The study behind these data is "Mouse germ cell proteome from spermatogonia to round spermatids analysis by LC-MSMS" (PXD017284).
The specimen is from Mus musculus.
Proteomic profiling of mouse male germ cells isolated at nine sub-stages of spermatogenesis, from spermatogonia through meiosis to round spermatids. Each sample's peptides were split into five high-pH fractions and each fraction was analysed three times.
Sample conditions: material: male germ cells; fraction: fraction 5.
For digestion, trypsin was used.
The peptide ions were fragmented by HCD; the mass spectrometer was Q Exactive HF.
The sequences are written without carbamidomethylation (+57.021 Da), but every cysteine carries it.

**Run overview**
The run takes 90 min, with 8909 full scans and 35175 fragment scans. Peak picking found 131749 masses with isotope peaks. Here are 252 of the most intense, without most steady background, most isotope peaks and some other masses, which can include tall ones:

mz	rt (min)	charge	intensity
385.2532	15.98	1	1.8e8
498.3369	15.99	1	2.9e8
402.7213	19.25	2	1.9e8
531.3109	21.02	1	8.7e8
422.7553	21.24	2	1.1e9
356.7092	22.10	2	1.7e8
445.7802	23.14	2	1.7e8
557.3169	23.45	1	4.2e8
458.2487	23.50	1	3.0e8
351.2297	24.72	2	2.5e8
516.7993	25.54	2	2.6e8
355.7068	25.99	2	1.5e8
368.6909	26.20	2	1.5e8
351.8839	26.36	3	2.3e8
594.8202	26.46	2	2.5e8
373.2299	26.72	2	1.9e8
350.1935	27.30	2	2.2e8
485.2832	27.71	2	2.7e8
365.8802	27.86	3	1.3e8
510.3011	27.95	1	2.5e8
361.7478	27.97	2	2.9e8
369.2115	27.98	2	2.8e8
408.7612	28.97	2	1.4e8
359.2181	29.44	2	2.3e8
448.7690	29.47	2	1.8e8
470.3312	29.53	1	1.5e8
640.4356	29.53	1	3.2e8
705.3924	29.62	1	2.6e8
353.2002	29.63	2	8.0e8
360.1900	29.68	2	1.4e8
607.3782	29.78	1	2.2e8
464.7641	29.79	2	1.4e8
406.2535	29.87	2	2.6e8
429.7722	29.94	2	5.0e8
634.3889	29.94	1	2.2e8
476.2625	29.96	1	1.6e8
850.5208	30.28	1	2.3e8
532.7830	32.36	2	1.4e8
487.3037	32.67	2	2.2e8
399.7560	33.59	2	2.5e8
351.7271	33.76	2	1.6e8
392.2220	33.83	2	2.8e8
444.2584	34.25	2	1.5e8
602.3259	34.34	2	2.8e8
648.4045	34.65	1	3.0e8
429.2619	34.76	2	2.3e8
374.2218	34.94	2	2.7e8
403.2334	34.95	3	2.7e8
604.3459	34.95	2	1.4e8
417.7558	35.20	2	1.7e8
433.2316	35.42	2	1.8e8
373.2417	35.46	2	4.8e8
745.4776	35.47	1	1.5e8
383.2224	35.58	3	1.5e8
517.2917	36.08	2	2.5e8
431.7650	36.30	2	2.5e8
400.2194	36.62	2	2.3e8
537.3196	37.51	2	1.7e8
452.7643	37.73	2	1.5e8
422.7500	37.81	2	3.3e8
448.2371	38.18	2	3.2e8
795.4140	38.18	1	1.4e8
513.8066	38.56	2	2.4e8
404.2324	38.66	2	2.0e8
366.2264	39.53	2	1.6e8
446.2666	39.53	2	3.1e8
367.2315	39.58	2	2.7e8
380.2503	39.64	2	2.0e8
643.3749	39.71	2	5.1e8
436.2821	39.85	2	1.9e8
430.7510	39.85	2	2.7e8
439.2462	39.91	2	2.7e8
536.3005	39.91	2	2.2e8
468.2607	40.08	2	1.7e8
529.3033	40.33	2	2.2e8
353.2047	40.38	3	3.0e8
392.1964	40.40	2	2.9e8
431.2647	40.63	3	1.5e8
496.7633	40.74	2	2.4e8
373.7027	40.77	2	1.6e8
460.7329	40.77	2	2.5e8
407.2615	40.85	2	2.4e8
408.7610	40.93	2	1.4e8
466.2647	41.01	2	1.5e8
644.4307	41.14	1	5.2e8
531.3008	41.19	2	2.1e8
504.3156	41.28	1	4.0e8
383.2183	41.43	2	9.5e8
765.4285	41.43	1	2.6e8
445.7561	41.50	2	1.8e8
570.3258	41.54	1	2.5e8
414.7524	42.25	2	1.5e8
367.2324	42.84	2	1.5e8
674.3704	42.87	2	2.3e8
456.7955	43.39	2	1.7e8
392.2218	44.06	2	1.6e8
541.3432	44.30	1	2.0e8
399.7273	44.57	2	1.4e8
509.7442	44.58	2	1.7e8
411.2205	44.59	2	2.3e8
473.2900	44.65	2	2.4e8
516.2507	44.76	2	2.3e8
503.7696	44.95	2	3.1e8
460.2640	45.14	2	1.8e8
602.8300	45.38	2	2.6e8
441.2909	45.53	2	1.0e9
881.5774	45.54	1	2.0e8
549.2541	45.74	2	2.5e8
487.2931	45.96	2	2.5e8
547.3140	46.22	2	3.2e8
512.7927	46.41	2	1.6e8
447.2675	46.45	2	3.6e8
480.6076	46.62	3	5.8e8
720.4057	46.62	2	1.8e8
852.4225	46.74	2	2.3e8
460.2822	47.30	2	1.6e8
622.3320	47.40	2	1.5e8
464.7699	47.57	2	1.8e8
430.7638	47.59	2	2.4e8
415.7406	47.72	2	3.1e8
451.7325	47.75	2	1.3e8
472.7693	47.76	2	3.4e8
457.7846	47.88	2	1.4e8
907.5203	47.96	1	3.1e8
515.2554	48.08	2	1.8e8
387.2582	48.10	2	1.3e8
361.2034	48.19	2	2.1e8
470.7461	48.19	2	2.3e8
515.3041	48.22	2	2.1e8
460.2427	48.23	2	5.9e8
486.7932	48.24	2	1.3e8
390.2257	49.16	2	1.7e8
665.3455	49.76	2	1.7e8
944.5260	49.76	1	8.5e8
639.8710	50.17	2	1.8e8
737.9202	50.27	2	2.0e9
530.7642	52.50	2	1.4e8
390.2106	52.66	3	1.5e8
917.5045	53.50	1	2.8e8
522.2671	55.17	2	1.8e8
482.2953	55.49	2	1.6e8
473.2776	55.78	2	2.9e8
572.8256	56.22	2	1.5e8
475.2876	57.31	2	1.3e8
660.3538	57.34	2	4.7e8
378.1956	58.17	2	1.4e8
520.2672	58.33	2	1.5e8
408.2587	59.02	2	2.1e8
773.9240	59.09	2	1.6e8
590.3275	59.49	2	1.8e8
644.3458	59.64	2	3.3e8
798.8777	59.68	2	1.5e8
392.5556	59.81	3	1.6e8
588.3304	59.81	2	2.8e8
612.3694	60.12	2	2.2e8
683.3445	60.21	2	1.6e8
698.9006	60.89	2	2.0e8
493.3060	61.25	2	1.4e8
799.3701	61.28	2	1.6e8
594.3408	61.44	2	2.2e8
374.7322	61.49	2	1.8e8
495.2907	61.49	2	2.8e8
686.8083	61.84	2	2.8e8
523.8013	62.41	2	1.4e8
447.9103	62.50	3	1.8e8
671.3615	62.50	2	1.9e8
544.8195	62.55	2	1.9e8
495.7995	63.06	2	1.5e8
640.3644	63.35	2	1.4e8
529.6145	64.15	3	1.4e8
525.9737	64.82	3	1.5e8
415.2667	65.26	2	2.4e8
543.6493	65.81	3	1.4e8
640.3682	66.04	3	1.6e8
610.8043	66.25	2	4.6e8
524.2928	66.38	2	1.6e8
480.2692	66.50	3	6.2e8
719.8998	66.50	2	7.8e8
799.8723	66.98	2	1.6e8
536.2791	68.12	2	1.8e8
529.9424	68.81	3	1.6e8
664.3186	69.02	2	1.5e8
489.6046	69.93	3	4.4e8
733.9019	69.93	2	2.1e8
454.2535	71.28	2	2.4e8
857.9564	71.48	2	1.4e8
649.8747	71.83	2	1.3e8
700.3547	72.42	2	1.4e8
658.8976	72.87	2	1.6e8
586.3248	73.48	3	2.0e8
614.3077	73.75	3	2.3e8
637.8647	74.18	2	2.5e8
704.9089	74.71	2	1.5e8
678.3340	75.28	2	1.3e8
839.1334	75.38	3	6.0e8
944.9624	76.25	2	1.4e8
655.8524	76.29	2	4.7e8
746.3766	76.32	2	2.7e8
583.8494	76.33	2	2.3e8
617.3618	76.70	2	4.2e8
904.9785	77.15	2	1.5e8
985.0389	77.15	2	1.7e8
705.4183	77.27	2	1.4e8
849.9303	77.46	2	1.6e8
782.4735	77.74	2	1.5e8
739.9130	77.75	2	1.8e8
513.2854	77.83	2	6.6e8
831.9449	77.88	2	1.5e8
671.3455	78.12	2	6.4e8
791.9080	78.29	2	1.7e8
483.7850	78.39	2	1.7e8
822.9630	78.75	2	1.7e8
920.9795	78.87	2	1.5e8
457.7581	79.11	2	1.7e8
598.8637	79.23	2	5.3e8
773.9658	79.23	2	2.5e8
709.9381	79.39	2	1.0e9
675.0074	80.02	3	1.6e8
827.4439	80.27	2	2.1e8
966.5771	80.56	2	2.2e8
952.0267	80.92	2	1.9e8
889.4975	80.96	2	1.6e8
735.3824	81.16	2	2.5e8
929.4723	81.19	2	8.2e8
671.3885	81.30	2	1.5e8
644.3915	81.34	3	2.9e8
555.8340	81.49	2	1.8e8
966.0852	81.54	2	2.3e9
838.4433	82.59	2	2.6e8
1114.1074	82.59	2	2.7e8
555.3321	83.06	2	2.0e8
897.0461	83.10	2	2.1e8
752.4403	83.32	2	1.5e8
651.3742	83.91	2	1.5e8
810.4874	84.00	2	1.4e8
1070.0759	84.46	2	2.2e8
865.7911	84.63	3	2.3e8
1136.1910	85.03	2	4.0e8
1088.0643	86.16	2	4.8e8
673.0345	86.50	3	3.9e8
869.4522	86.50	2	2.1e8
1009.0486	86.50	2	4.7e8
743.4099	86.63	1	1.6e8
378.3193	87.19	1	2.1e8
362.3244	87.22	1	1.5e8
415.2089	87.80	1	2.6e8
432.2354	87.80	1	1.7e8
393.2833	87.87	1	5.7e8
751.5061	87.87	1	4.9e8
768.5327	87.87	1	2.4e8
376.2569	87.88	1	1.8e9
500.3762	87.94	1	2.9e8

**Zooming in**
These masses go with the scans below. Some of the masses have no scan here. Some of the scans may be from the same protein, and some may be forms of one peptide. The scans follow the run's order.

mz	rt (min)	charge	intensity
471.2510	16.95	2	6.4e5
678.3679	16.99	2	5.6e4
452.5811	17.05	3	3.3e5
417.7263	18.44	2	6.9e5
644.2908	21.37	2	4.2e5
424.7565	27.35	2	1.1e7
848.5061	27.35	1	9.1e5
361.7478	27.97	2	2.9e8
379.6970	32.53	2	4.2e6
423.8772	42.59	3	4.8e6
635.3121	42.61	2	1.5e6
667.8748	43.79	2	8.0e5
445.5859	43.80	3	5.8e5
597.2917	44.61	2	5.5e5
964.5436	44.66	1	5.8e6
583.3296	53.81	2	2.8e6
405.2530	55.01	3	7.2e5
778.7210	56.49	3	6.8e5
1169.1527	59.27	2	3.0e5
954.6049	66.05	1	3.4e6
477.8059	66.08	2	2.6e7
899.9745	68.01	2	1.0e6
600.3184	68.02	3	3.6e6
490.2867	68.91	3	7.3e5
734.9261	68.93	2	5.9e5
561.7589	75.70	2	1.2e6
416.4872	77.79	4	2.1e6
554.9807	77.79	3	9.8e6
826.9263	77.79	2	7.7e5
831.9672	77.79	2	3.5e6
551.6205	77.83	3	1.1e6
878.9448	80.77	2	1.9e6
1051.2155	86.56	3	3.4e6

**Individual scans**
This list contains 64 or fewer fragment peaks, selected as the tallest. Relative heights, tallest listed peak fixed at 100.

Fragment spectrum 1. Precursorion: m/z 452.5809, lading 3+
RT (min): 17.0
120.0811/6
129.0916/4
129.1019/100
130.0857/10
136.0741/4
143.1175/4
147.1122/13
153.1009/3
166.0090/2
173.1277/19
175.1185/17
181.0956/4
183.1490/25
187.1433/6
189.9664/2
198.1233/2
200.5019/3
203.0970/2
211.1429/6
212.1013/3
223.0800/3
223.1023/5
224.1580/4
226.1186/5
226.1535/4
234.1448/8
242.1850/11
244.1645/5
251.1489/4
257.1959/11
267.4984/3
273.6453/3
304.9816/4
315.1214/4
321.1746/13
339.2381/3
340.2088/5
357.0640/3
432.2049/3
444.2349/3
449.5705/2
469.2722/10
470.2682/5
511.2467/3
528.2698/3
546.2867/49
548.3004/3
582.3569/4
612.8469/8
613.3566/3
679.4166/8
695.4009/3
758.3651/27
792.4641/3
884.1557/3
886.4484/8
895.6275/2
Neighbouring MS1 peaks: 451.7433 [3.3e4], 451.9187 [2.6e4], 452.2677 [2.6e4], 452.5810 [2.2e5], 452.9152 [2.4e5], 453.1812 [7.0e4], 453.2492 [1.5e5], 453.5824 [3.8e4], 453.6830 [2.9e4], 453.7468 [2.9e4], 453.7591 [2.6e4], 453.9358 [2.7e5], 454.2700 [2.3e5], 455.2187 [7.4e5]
Fragment assignments: 129.1019 [y1-H2O] | 130.0857 [y1-NH3] | 147.1122 [y1] | 234.1448 [y2] | 273.6453 [y5²⁺] | 321.1746 [y3] | 339.2381 [PLK internal] | 432.2049 [y4-NH3] | 469.2722 [KKPD internal] | 528.2698 [y5-H2O] | 546.2867 [y5] | 612.8469 [y11²⁺] | 758.3651 [y7] | 886.4484 [y8]
Peptide matches:
1. MPLKKPDPQSSK: 99%

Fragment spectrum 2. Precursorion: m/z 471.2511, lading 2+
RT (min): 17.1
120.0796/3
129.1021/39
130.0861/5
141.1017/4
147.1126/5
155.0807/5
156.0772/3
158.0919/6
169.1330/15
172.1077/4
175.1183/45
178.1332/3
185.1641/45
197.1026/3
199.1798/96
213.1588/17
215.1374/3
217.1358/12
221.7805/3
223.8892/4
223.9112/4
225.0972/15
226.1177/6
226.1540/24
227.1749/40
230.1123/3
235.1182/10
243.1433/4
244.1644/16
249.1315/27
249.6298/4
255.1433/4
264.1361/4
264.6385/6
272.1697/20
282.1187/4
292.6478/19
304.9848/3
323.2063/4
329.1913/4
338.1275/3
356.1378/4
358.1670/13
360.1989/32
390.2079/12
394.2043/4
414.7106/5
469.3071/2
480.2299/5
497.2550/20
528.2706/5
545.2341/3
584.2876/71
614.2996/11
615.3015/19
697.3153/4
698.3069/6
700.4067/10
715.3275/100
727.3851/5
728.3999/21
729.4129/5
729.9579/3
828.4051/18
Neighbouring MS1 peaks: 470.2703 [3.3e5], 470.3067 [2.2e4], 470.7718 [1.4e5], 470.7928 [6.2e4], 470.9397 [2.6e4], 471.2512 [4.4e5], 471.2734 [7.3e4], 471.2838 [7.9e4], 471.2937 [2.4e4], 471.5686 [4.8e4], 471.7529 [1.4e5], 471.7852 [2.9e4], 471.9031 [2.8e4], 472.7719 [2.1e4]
Fragment assignments: 158.0919 [y1-NH3] | 175.1183 [y1] | 197.1026 [SH-CO internal] | 199.1798 [a2] | 225.0972 [SH internal] | 227.1749 [b2] | 249.1315 [y4²⁺] | 282.1187 [SHG internal] | 292.6478 [y5²⁺] | 338.1275 [MSH-H2O internal] | 356.1378 [MSH internal] | 358.1670 [y6²⁺] | 360.1989 [y3] | 414.7106 [y7²⁺] | 480.2299 [y4-NH3] | 497.2550 [y4] | 584.2876 [y5] | 697.3153 [y6-H2O] | 698.3069 [y6-NH3] | 715.3275 [y6] | 828.4051 [y7]
Peptide matches:
1. LLMSHGQR: 99%

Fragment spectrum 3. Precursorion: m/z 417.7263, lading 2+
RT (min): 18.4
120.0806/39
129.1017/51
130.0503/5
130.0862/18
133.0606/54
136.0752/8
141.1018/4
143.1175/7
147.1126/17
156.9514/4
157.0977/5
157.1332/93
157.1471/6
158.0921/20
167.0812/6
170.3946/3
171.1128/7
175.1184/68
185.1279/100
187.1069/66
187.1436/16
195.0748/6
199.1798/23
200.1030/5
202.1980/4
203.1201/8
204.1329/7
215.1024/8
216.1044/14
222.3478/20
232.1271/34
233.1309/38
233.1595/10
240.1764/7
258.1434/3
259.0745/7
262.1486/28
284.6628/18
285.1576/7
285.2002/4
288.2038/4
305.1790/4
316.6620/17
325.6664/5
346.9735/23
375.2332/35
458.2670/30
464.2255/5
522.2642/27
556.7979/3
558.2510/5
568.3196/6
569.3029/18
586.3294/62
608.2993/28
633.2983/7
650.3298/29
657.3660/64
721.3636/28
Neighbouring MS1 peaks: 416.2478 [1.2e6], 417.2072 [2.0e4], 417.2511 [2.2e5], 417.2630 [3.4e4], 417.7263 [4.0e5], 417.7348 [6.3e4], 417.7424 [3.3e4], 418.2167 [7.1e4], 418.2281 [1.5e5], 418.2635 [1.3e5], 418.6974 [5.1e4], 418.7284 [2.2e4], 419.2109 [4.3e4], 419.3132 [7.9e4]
Fragment assignments: 157.1332 [a2] | 158.0921 [y1-NH3] | 175.1184 [y1] | 185.1279 [b2] | 262.1486 [y2] | 316.6620 [y5-H2O²⁺] | 325.6664 [y5²⁺] | 375.2332 [y3] | 458.2670 [y4-CH4SO] | 522.2642 [y4] | 586.3294 [y5-CH4SO] | 633.2983 [y5-NH3] | 650.3298 [y5] | 657.3660 [y6-CH4SO] | 721.3636 [y6]
Peptide matches:
1. LAQM(ox)LSR: 99%

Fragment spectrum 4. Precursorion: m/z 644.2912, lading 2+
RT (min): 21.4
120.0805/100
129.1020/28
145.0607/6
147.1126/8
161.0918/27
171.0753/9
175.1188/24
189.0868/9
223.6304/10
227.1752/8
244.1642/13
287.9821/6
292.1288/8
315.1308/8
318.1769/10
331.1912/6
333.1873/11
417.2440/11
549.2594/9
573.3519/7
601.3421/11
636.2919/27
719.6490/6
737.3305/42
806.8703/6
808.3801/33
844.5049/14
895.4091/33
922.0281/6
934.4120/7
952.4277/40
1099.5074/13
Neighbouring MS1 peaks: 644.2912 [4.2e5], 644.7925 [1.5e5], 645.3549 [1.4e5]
Fragment assignments: 120.0805 [immonium F] | 145.0607 [GS internal] | 161.0918 [a2] | 171.0753 [b2-H2O] | 175.1188 [y1] | 189.0868 [b2] | 292.1288 [SFG internal] | 333.1873 [y3] | 549.2594 [y5] | 636.2919 [y6] | 737.3305 [y7] | 808.3801 [y8] | 895.4091 [y9] | 934.4120 [y10-H2O] | 952.4277 [y10] | 1099.5074 [y11]
Peptide matches:
1. TSFGSATSSEGTR: 99%

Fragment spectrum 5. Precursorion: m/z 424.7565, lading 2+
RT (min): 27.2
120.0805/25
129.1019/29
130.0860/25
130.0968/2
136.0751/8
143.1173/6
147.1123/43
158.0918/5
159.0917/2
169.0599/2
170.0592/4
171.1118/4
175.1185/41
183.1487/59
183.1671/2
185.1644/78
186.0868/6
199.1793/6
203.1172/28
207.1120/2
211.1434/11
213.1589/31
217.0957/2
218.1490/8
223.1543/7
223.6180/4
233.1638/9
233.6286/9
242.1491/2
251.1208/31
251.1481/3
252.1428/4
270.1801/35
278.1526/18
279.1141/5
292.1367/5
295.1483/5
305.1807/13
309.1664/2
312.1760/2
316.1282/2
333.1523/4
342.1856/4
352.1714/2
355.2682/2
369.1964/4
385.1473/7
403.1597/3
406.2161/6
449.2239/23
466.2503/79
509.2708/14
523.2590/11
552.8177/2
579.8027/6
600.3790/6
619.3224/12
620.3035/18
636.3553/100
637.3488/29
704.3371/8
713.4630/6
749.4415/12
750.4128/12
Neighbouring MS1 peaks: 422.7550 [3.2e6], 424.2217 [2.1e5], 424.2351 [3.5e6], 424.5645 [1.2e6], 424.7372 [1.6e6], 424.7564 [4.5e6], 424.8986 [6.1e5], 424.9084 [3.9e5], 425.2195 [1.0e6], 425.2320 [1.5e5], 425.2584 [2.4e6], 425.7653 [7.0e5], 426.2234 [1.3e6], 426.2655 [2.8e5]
Fragment assignments: 143.1173 [IG-CO internal] | 158.0918 [y1-NH3] | 171.1118 [IG internal] | 175.1185 [y1] | 183.1487 [LP-CO internal] | 185.1644 [a2] | 211.1434 [LP internal] | 213.1589 [b2] | 233.6286 [y4²⁺] | 270.1801 [b3] | 292.1367 [PGH internal] | 295.1483 [y2-NH3] | 312.1760 [y2] | 352.1714 [y3-NH3] | 369.1964 [y3] | 449.2239 [y4-NH3] | 466.2503 [y4] | 619.3224 [y6-NH3] | 636.3553 [y6] | 749.4415 [y7]
Peptide matches:
1. VIGLPGHR: 99%

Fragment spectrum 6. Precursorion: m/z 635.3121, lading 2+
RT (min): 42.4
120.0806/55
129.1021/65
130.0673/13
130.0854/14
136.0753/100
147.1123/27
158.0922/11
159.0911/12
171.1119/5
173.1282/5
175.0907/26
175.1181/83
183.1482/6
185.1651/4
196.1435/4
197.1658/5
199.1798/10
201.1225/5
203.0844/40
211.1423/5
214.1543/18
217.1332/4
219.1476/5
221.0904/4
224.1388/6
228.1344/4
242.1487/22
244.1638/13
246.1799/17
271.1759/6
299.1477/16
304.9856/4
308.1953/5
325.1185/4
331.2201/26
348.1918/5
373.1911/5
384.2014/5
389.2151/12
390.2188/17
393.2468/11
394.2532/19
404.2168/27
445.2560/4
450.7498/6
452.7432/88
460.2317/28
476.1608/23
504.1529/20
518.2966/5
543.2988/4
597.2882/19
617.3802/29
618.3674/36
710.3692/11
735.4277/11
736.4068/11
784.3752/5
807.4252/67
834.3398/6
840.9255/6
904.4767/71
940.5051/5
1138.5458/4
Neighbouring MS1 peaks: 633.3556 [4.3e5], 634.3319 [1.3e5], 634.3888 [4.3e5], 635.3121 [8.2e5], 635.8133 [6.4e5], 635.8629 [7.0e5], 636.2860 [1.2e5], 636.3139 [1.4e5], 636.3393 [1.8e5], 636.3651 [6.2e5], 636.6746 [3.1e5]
Fragment assignments: 136.0753 [immonium Y] | 158.0922 [y1-NH3] | 175.0907 [a2] | 175.1181 [y1] | 183.1482 [PL-CO internal] | 203.0844 [b2] | 211.1423 [PL internal] | 299.1477 [y5²⁺] | 308.1953 [PPL internal] | 404.2168 [y7²⁺] | 445.2560 [PPLH internal] | 452.7432 [y8²⁺] | 460.2317 [y4] | 597.2882 [y5] | 710.3692 [y6] | 807.4252 [y7] | 904.4767 [y8]
Peptide matches:
1. MAYPPLHGPMR: 99%

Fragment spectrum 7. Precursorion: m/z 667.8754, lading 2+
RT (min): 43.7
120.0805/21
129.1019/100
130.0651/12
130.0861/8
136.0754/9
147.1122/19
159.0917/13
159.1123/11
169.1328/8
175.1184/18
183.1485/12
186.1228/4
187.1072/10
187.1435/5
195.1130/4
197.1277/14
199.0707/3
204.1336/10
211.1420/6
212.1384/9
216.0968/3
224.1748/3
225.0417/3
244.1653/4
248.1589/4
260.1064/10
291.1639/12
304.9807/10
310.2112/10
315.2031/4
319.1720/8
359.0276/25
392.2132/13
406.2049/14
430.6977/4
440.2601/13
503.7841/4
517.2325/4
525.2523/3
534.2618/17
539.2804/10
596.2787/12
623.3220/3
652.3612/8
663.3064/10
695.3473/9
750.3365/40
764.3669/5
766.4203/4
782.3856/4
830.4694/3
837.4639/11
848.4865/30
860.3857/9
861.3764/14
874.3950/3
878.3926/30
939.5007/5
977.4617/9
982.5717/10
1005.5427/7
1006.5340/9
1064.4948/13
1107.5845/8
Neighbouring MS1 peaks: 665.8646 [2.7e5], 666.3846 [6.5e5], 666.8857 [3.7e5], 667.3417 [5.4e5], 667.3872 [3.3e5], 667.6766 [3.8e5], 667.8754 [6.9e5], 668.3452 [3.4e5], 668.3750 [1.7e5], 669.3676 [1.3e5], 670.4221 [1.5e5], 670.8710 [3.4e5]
Fragment assignments: 120.0805 [immonium F] | 129.1019 [y1-H2O] | 130.0861 [y1-NH3] | 147.1122 [y1] | 186.1228 [y2-H2O] | 187.1072 [y2-NH3] | 204.1336 [y2] | 211.1420 [b2-NH3] | 291.1639 [y3] | 310.2112 [PVL internal] | 392.2132 [y4] | 539.2804 [y5] | 652.3612 [y6] | 830.4694 [y8-H2O] | 848.4865 [y8] | 1107.5845 [y10]
Peptide matches:
1. KVMQPVLFTSGK: 99%
Likely interfering peptide: KLPPGSWAVSVQSEQSGSR, 3+, precursor 667.34. Ions: 175.1184 [y1] | 319.1720 [y3] | 406.2049 [y4] | 534.2618 [y5] | 663.3064 [y6] | 750.3365 [y7] | 766.4203 [b7] | 837.4639 [b8] | 878.3926 [y8] | 977.4617 [y9] | 1064.4948 [y10]

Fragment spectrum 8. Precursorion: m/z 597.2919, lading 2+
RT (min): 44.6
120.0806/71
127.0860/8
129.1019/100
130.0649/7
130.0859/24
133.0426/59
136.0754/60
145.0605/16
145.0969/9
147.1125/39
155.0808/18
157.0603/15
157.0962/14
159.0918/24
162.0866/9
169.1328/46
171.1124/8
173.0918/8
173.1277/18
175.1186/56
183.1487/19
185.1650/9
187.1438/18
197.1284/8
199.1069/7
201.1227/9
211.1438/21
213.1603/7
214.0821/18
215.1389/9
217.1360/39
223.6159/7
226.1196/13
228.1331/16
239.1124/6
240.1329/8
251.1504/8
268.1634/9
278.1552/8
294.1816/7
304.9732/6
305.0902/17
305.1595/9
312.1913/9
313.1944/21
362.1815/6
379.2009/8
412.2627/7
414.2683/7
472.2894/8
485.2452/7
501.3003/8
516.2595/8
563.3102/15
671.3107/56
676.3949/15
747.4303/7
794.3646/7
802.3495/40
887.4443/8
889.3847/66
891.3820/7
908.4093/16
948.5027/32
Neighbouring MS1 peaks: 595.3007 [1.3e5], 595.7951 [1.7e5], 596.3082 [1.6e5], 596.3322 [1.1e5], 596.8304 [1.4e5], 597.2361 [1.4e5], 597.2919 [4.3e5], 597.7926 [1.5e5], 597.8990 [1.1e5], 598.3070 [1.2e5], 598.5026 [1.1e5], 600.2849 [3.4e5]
Fragment assignments: 120.0806 [immonium F] | 129.1019 [y1-H2O] | 130.0859 [y1-NH3] | 145.0969 [a2] | 147.1125 [y1] | 155.0808 [b2-H2O] | 173.0918 [b2] | 268.1634 [b3-H2O] | 278.1552 [y2] | 379.2009 [y3] | 516.2595 [y4] | 794.3646 [y6] | 891.3820 [y7-NH3] | 908.4093 [y7]
Peptide matches:
1. ATLNMFHTMK: 99%
Likely interfering peptide: LMSNALSTVTR, 2+, precursor 596.82. Ions: 175.1186 [y1] | 563.3102 [y5] | 676.3949 [y6] | 747.4303 [y7] | 948.5027 [y9]

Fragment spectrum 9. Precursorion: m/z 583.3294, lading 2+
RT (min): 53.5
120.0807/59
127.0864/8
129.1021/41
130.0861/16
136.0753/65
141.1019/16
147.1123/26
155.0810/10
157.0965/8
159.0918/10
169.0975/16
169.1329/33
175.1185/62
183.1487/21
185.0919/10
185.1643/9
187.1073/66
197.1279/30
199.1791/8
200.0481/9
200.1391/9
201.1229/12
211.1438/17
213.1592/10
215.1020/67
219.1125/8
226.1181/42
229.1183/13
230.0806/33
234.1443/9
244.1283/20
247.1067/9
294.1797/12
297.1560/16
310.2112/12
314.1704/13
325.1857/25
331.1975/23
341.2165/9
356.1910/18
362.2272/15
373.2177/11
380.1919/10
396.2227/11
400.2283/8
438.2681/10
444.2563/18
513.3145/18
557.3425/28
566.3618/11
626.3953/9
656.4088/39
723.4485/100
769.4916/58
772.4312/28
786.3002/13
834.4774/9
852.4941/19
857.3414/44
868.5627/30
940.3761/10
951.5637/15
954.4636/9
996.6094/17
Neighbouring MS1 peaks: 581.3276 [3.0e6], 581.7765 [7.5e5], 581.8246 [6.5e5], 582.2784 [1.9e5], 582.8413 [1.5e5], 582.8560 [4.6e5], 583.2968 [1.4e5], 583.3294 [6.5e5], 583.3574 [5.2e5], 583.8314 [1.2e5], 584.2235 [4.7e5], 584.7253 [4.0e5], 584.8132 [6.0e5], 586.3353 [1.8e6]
Fragment assignments: 187.1073 [a2] | 215.1020 [b2] | 226.1181 [y2-H2O] | 244.1283 [y2] | 314.1704 [b3] | 362.2272 [y6²⁺] | 400.2283 [y3] | 513.3145 [y4] | 626.3953 [y5] | 723.4485 [y6] | 834.4774 [y7-H2O] | 852.4941 [y7] | 951.5637 [y8]
Peptide matches:
1. DVVEPLLRPQ: 99%

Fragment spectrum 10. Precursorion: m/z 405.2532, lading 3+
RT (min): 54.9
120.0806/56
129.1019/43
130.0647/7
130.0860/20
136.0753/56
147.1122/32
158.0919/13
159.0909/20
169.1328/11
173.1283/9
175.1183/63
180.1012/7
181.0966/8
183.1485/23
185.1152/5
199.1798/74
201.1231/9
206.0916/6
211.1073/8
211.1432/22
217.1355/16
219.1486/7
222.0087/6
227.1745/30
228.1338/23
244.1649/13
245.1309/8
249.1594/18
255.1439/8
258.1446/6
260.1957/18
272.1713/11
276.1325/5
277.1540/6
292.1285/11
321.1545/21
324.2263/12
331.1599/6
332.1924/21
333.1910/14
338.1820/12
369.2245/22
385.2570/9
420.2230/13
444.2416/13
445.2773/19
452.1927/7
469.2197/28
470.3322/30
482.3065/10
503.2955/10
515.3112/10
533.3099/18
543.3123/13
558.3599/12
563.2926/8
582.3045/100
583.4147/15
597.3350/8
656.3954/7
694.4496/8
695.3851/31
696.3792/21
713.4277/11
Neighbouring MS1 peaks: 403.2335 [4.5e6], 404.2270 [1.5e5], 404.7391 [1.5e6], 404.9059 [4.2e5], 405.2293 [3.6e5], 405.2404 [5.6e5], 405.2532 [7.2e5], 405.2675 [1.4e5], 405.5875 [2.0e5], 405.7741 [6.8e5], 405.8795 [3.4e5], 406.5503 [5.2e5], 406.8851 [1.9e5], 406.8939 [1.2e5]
Fragment assignments: 129.1019 [y1-H2O] | 130.0860 [y1-NH3] | 147.1122 [y1] | 258.1446 [y2-NH3] | 331.1599 [b3] | 332.1924 [y3] | 444.2416 [b4] | 445.2773 [y4] | 543.3123 [b5] | 558.3599 [y5] | 656.3954 [b6]
Peptide matches:
1. KSDIVLLLGQK: 90%

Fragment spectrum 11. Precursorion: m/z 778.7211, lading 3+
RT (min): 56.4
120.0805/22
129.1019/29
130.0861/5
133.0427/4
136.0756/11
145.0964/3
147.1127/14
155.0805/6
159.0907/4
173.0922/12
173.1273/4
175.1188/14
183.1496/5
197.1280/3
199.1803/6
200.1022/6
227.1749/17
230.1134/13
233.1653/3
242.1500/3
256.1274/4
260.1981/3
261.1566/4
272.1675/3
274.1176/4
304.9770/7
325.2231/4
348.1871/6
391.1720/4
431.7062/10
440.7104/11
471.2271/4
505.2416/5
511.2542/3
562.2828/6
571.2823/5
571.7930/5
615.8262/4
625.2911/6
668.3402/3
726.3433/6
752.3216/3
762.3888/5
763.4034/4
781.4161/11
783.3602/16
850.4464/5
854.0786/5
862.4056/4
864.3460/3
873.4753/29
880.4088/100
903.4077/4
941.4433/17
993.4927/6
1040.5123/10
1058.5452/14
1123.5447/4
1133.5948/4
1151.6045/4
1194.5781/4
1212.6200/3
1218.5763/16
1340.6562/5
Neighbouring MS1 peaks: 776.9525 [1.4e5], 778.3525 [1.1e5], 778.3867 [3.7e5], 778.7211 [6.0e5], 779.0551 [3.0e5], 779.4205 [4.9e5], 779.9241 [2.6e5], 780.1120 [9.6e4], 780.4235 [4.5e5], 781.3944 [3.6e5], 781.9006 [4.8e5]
Fragment assignments: 129.1019 [y1-H2O] | 130.0861 [y1-NH3] | 133.0427 [immonium C(cam)] | 136.0756 [immonium Y] | 145.0964 [TA-CO internal] | 147.1127 [y1] | 155.0805 [PG internal] | 173.0922 [TA internal] | 200.1022 [AQ internal] | 230.1134 [b2] | 242.1500 [QL internal] | 256.1274 [y5²⁺] | 261.1566 [y3] | 348.1871 [y4] | 431.7062 [y10-H2O²⁺] | 440.7104 [y10²⁺] | 471.2271 [b8²⁺] | 511.2542 [y5] | 562.2828 [b10-H2O²⁺] | 571.2823 [b10²⁺] | 625.2911 [y7] | 668.3402 [b6] | 726.3433 [y8] | 763.4034 [b7-H2O] | 781.4161 [b7] | 783.3602 [y9] | 862.4056 [y10-H2O] | 880.4088 [y10] | 941.4433 [b8] | 993.4927 [y11] | 1040.5123 [b9] | 1123.5447 [b10-H2O] | 1194.5781 [b11-H2O] | 1212.6200 [b11] | 1340.6562 [b12]
Peptide matches:
1. TQLSHTLCVTAQLPGTGGYSGGK at M+1: 99%

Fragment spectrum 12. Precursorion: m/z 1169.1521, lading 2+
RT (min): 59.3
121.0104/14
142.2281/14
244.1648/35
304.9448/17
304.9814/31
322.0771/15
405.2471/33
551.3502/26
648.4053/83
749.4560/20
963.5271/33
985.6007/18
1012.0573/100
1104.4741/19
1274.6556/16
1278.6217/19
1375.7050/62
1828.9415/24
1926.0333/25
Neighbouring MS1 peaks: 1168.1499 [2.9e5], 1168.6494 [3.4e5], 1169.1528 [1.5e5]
Fragment assignments: 244.1648 [y2] | 405.2471 [IPPP internal] | 551.3502 [y5] | 648.4053 [y6] | 749.4560 [y7] | 985.6007 [y9]
Peptide matches:
1. VTIPPPSSSVAISNHVTPPPIPK at M+2: 30%
2. VTIPPPSSSVAISN(deam)HVTPPPIPK at M+1: 25%

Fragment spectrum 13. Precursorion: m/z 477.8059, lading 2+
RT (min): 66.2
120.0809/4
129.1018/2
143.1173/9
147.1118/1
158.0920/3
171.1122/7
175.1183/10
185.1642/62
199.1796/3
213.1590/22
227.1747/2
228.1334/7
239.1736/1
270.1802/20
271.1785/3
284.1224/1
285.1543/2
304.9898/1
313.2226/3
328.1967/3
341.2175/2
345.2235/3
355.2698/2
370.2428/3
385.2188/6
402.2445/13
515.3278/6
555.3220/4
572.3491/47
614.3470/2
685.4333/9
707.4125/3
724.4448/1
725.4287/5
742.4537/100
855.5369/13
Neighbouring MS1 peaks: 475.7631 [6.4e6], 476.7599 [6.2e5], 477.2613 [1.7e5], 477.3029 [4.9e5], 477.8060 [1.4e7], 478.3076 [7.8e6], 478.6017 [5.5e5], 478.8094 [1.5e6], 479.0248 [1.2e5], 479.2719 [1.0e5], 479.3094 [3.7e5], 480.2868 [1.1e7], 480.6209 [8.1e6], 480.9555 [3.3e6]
Fragment assignments: 143.1173 [LG-CO internal] | 158.0920 [y1-NH3] | 171.1122 [LG internal] | 175.1183 [y1] | 185.1642 [a2] | 213.1590 [b2] | 228.1334 [GLG internal] | 270.1802 [b3] | 271.1785 [y2-NH3] | 285.1543 [GLGG internal] | 328.1967 [y3-NH3] | 341.2175 [LGLG internal] | 345.2235 [y3] | 385.2188 [y4-NH3] | 402.2445 [y4] | 515.3278 [y5] | 555.3220 [y6-NH3] | 572.3491 [y6] | 685.4333 [y7] | 725.4287 [y8-NH3] | 742.4537 [y8] | 855.5369 [y9]
Peptide matches:
1. VLGLGLGGLR: 99%

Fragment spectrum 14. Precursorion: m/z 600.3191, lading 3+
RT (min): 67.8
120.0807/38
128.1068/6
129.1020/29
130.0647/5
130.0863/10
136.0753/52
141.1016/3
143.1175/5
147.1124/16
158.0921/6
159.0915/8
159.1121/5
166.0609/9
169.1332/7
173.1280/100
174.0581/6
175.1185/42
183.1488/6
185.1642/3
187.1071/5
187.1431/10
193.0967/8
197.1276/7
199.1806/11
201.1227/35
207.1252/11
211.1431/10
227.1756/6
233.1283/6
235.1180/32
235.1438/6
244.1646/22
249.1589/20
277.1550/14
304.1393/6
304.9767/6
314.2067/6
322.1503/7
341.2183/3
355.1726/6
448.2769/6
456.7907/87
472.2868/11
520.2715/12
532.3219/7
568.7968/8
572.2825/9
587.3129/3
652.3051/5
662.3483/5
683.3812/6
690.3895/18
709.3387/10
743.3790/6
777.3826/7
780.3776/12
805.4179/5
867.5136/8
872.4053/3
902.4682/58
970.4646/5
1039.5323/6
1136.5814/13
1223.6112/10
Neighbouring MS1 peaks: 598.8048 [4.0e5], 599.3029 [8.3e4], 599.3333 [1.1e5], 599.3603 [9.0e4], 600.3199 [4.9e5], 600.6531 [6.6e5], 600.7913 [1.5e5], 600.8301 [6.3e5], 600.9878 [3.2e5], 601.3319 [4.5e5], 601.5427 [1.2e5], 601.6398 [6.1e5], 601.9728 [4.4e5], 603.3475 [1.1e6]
Fragment assignments: 120.0807 [immonium F] | 136.0753 [immonium Y] | 158.0921 [y1-NH3] | 159.1121 [VS-CO internal] | 173.1280 [a2] | 175.1185 [y1] | 187.1071 [VS internal] | 199.1806 [IL-CO internal] | 201.1227 [b2] | 207.1252 [PH-CO internal] | 227.1756 [IL internal] | 235.1180 [PH internal] | 249.1589 [LY-CO internal] | 277.1550 [LY internal] | 304.1393 [SPH-H2O internal] | 314.2067 [b3] | 322.1503 [SPH internal] | 472.2868 [y4] | 520.2715 [y9²⁺] | 568.7968 [y10²⁺] | 690.3895 [y6] | 743.3790 [y13²⁺] | 805.4179 [y7] | 902.4682 [y8] | 1039.5323 [y9] | 1136.5814 [y10] | 1223.6112 [y11]
Peptide matches:
1. SILYVSPHPDAFPSLR: 99%

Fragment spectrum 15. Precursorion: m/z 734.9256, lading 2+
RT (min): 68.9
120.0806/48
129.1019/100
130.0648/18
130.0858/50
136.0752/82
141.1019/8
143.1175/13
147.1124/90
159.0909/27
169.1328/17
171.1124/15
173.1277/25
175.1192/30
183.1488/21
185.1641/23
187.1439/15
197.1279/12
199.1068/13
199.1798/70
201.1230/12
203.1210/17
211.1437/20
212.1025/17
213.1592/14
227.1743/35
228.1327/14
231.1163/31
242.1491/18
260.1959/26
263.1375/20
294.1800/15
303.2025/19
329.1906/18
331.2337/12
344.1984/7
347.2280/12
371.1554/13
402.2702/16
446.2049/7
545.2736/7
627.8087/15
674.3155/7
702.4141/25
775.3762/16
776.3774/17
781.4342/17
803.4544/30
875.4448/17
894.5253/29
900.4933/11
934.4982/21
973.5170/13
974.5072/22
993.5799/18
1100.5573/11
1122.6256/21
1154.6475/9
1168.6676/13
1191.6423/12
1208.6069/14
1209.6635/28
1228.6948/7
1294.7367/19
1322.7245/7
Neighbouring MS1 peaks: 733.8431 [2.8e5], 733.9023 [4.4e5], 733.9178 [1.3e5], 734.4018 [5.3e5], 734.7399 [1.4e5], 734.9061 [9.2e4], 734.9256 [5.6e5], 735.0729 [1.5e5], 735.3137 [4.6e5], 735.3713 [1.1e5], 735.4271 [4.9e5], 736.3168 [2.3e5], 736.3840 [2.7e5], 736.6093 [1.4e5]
Fragment assignments: 129.1019 [y1-H2O] | 130.0858 [y1-NH3] | 147.1124 [y1] | 159.0909 [immonium W] | 185.1641 [a2] | 213.1592 [b2] | 260.1959 [y2] | 347.2280 [y3] | 781.4342 [b6] | 894.5253 [b7] | 993.5799 [b8] | 1122.6256 [b9] | 1191.6423 [b10-H2O] | 1209.6635 [b10]
Peptide matches:
1. VIRPEWIVESIK: 99%

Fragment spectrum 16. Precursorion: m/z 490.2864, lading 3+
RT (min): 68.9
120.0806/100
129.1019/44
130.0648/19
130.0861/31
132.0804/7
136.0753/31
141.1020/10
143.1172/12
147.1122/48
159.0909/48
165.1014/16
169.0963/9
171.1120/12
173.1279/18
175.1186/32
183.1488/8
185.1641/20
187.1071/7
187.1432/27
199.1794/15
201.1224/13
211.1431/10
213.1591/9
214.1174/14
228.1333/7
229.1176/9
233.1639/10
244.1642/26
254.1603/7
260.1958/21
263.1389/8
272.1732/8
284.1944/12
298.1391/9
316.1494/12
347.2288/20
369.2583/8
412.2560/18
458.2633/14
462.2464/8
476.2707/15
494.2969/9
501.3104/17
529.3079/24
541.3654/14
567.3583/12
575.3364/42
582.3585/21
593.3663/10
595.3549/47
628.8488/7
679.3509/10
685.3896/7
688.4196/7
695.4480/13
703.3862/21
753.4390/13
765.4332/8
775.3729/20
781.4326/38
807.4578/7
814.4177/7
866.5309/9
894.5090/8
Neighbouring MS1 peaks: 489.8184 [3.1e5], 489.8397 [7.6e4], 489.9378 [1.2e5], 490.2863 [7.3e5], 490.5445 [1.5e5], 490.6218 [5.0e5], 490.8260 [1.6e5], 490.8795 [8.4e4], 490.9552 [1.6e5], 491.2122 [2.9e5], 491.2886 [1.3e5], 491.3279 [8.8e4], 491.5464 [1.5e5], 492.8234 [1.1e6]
Same neutral mass as scan 15, at another charge and at about the same time. Recurring here: scan 15's b2, b6, b7, y1, y2 and y3.
Fragment assignments: 129.1019 [y1-H2O] | 130.0861 [y1-NH3] | 147.1122 [y1] | 159.0909 [immonium W] | 185.1641 [a2] | 213.1591 [b2] | 260.1958 [y2] | 298.1391 [VES-H2O internal] | 316.1494 [VES internal] | 347.2288 [y3] | 369.2583 [b3] | 458.2633 [y4-H2O] | 476.2707 [y4] | 567.3583 [a5] | 575.3364 [y5] | 595.3549 [b5] | 628.8488 [y10²⁺] | 685.3896 [y11²⁺] | 688.4196 [y6] | 753.4390 [a6] | 781.4326 [b6] | 894.5090 [b7]
Peptide matches:
1. VIRPEWIVESIK: 99%

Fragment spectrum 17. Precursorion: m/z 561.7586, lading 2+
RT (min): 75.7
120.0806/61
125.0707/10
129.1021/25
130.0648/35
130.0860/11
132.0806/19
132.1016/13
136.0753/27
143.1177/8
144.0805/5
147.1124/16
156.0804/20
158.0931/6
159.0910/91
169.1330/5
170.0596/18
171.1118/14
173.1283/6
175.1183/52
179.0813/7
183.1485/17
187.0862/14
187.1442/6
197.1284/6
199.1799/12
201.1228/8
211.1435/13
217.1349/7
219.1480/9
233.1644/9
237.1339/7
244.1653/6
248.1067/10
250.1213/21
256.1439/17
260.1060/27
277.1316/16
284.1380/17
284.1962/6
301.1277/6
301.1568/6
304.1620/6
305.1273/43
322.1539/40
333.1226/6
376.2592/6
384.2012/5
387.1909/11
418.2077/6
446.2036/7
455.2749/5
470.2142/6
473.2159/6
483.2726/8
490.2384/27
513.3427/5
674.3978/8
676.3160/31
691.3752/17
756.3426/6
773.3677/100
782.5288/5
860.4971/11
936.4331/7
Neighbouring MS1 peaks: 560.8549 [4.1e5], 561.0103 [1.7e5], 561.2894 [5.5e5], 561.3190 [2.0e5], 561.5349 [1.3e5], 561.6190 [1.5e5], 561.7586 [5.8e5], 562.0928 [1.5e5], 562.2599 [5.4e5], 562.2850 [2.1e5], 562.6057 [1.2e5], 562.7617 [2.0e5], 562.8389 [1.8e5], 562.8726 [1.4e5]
Fragment assignments: 136.0753 [immonium Y] | 158.0931 [y1-NH3] | 159.0910 [immonium W] | 175.1183 [y1] | 304.1620 [y2] | 322.1539 [a2] | 387.1909 [y5²⁺] | 470.2142 [PWW internal] | 473.2159 [y3-NH3] | 490.2384 [y3] | 676.3160 [y4] | 756.3426 [y5-NH3] | 773.3677 [y5] | 936.4331 [y6]
Peptide matches:
1. WYPWWER: 99%

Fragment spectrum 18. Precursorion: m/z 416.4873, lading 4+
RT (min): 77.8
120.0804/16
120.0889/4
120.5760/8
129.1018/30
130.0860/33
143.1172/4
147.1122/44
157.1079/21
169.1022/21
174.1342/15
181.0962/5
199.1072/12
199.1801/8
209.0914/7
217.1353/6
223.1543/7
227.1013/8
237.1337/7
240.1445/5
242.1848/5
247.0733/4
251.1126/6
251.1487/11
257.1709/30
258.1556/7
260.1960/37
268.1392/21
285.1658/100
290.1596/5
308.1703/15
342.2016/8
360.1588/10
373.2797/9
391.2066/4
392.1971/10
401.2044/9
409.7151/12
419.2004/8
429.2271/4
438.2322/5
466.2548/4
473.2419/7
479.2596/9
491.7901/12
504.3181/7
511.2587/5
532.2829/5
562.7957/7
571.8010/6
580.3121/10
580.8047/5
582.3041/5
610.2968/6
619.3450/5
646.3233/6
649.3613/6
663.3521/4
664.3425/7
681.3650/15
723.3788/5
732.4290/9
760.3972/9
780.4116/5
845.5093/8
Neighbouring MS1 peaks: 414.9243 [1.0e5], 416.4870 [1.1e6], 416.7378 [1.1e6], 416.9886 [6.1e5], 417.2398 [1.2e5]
Fragment assignments: 129.1018 [y1-H2O] | 130.0860 [y1-NH3] | 147.1122 [y1] | 199.1072 [PE-CO internal] | 209.0914 [PE-H2O internal] | 223.1543 [HL-CO internal] | 227.1013 [PE internal] | 237.1337 [VH internal] | 242.1848 [y2-H2O] | 247.0733 [DM internal] | 251.1487 [HL internal] | 257.1709 [a2] | 260.1960 [y2] | 268.1392 [b2-NH3] | 285.1658 [b2] | 308.1703 [AVH internal] | 342.2016 [LLD internal] | 360.1588 [LDM internal] | 373.2797 [y3] | 401.2044 [b7-NH3²⁺] | 409.7151 [b7²⁺] | 466.2548 [b8²⁺] | 473.2419 [LLDM internal] | 479.2596 [HLLD internal] | 491.7901 [y8²⁺] | 504.3181 [y4] | 511.2587 [b4] | 571.8010 [b10-NH3²⁺] | 580.3121 [b10²⁺] | 619.3450 [y5] | 663.3521 [b6-H2O] | 664.3425 [b6-NH3] | 681.3650 [b6] | 732.4290 [y6] | 845.5093 [y7]
Peptide matches:
1. RQPEAVHLLDMILK: 99%

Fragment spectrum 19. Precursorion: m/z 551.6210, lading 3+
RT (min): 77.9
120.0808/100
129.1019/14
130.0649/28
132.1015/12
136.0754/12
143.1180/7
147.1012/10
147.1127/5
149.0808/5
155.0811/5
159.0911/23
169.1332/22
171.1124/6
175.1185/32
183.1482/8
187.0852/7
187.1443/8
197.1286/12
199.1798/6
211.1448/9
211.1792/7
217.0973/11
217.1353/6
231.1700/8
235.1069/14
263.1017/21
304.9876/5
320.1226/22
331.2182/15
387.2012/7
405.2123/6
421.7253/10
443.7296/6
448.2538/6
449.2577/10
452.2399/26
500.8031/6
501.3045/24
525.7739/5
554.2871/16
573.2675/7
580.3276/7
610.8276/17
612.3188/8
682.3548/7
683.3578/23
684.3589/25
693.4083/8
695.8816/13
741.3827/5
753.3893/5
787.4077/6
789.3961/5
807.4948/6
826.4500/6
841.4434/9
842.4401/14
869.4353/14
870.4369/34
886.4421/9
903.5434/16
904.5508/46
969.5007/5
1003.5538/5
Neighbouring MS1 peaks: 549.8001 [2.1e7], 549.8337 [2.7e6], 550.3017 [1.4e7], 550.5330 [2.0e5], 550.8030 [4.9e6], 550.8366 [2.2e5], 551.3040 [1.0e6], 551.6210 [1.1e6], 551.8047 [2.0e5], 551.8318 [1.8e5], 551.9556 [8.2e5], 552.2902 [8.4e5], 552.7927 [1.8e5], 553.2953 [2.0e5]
Fragment assignments: 120.0808 [immonium F] | 175.1185 [y1] | 235.1069 [a2] | 263.1017 [b2] | 320.1226 [b3] | 331.2182 [y2] | 443.7296 [y8-NH3²⁺] | 452.2399 [y8²⁺] | 525.7739 [y9²⁺] | 554.2871 [y10²⁺] | 573.2675 [PGGFVD internal] | 610.8276 [y11²⁺] | 695.8816 [y13²⁺] | 753.3893 [y14²⁺] | 789.3961 [y7-NH3] | 886.4421 [b9-H2O]
Peptide matches:
1. FDGLLGFPGGFVDRR: 99%

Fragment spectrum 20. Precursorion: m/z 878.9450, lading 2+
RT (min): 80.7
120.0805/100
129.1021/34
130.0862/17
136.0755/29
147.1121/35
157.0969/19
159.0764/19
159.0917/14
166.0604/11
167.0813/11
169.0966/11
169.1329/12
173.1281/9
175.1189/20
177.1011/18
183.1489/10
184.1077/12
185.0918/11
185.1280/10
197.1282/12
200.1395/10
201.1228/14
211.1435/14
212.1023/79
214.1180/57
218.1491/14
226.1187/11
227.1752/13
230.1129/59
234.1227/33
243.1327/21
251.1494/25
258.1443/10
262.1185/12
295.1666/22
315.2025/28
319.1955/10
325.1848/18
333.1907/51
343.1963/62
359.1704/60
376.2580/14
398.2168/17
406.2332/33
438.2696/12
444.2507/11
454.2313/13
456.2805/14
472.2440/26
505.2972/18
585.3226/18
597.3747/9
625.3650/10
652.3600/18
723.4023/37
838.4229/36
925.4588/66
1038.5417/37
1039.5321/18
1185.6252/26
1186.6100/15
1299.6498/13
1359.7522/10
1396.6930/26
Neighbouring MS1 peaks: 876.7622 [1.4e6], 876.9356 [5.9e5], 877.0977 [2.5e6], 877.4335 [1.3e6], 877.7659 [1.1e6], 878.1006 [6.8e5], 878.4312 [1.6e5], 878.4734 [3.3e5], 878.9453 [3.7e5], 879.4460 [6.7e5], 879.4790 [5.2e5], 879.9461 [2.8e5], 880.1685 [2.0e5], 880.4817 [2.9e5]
Fragment assignments: 120.0805 [immonium F] | 129.1021 [a2] | 130.0862 [y1-NH3] | 147.1121 [y1] | 157.0969 [b2] | 184.1077 [PN-CO internal] | 200.1395 [y2-H2O] | 201.1228 [y2-NH3] | 212.1023 [PN internal] | 214.1180 [b3] | 218.1491 [y2] | 234.1227 [NF-CO internal] | 262.1185 [NF internal] | 319.1955 [y3] | 359.1704 [FPN internal] | 406.2332 [y4] | 454.2313 [y9-H2O²⁺] | 505.2972 [y5] | 652.3600 [y6] | 723.4023 [y7] | 838.4229 [y8] | 925.4588 [y9] | 1038.5417 [y10] | 1185.6252 [y11] | 1299.6498 [y12] | 1396.6930 [y13]
Peptide matches:
1. VGGFPNFLSN(deam)AFVSTAK: 99%

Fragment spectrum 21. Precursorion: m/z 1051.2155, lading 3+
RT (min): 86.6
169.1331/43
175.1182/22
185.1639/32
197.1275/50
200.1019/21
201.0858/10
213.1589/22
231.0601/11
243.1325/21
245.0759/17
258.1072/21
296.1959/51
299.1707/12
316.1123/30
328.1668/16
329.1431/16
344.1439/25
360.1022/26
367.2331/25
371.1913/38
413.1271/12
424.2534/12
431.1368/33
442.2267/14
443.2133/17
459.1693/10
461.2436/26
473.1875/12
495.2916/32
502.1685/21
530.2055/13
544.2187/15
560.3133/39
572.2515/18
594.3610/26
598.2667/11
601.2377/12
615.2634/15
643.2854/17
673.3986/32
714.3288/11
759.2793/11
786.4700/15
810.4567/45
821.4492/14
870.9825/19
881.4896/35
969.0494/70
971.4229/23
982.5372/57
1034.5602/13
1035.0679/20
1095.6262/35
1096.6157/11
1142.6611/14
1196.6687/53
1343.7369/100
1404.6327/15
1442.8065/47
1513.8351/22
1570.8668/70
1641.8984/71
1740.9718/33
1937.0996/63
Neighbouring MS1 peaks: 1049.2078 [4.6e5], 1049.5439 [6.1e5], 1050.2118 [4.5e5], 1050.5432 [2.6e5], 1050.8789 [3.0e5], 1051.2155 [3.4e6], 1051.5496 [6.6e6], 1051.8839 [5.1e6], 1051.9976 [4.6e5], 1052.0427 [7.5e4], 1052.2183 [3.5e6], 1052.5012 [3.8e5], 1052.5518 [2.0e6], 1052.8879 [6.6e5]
Fragment assignments: 169.1331 [PV-CO internal] | 175.1182 [y1] | 185.1639 [a2] | 197.1275 [PV internal] | 200.1019 [AQ internal] | 201.0858 [EA internal] | 213.1589 [b2] | 231.0601 [DD internal] | 243.1325 [EL internal] | 245.0759 [DE internal] | 258.1072 [QE internal] | 296.1959 [PVV internal] | 299.1707 [QAV internal] | 316.1123 [DEA internal] | 328.1668 [MPV internal] | 329.1431 [AQE internal] | 344.1439 [LDD internal] | 360.1022 [DDE internal] | 367.2331 [PVVA internal] | 371.1913 [QEL internal] | 424.2534 [PVVAG internal] | 431.1368 [DDEA internal] | 442.2267 [AQEL internal] | 443.2133 [b4] | 473.1875 [LDDE internal] | 495.2916 [PVVAGA internal] | 560.3133 [y5] | 572.2515 [b5] | 643.2854 [b6] | 673.3986 [y6] | 714.3288 [b7] | 810.4567 [y7] | 821.4492 [y16²⁺] | 870.9825 [y17²⁺] | 881.4896 [y8] | 969.0494 [y19²⁺] | 971.4229 [b9] | 982.5372 [y9] | 1034.5602 [y20²⁺] | 1035.0679 [y20²⁺ M+1] | 1095.6262 [y10] | 1196.6687 [y11] | 1343.7369 [y12] | 1442.8065 [y13] | 1513.8351 [y14] | 1570.8668 [y15] | 1641.8984 [y16] | 1740.9718 [y17] | 1937.0996 [y19]
Peptide matches:
1. VLDDEAAQELMPVVAGAVFTLTAHLSQAVR: 99%

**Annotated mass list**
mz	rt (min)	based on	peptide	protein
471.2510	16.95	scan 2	LLMSHGQR	Pwp2
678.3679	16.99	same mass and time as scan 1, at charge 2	MPLKKPDPQSSK	Dlgap5
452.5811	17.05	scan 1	MPLKKPDPQSSK	Dlgap5
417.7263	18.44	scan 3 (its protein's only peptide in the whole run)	LAQM(ox)LSR	Dmc1 (rests on one peptide)
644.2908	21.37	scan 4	TSFGSATSSEGTR	Prrc2c
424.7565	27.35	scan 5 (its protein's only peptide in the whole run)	VIGLPGHR	Rnf17 (rests on one peptide)
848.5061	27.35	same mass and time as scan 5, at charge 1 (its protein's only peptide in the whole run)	VIGLPGHR	Rnf17 (rests on one peptide)
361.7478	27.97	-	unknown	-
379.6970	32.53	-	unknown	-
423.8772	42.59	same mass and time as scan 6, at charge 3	MAYPPLHGPMR	Prrc2c
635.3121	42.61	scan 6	MAYPPLHGPMR	Prrc2c
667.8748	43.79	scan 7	KVMQPVLFTSGK	Dlgap5
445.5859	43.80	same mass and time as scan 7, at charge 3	KVMQPVLFTSGK	Dlgap5
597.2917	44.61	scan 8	ATLNMFHTMK	Rev1
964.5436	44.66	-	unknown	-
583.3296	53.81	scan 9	DVVEPLLRPQ	Vars1
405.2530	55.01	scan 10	KSDIVLLLGQK	Fer
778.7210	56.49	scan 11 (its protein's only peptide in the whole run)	TQLSHTLCVTAQLPGTGGYSGGK at M+1	Dmc1 (rests on one peptide)
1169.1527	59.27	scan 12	VTIPPPSSSVAISNHVTPPPIPK at M+2 (only a guess)	Necap1, if the peptide is right
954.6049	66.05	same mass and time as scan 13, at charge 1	VLGLGLGGLR	Nudt16l1
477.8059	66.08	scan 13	VLGLGLGGLR	Nudt16l1
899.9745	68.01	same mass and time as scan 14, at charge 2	SILYVSPHPDAFPSLR	Vars1
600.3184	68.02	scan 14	SILYVSPHPDAFPSLR	Vars1
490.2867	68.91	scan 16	VIRPEWIVESIK	Rev1
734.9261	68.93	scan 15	VIRPEWIVESIK	Rev1
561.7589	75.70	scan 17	WYPWWER	Vars1
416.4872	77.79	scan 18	RQPEAVHLLDMILK	Nup205
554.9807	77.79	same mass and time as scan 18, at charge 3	RQPEAVHLLDMILK	Nup205
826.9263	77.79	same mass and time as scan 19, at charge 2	FDGLLGFPGGFVDRR	Nudt16l1
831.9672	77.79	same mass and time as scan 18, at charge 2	RQPEAVHLLDMILK	Nup205
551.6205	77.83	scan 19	FDGLLGFPGGFVDRR	Nudt16l1
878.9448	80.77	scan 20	VGGFPNFLSN(deam)AFVSTAK	Nudt16l1
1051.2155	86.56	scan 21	VLDDEAAQELMPVVAGAVFTLTAHLSQAVR	Nup205

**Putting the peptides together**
- Scans 1 and 7: 2 peptides of Disks large-associated protein 5 (Dlgap5, Q8K4R9). These scans cover residues 192-203 and 639-650 of its 808 residues.
- Scans 3 and 11: 2 peptides of Meiotic recombination protein DMC1/LIM15 homolog (Dmc1, Q61880). These scans cover residues 133-155 and 246-252 of its 340 residues.
- Scans 4 and 6: 2 peptides of Protein PRRC2C (Prrc2c, Q3TLH4). These scans cover residues 257-267 and 1980-1992 of its 2846 residues.
- Scans 8, 15 and 16: 2 peptides of DNA repair protein REV1 (Rev1, Q920Q2). These scans cover residues 108-119 and 797-806 of its 1249 residues.
- Scans 9, 14 and 17: 3 peptides of Valine--tRNA ligase (Vars1, Q9Z1Q9). These scans cover residues 2-17, 308-314 and 667-676 of its 1263 residues.
- Scans 13, 19 and 20: 3 peptides of Tudor-interacting repair regulator protein (Nudt16l1, Q8VHN8). These scans cover residues 56-70, 81-90 and 154-170 of its 211 residues.
- Scans 18 and 21: 2 peptides of MKIAA0225 protein (Nup205, Q6ZQG1). These scans cover residues 90-103 and 1381-1410 of its 2067 residues.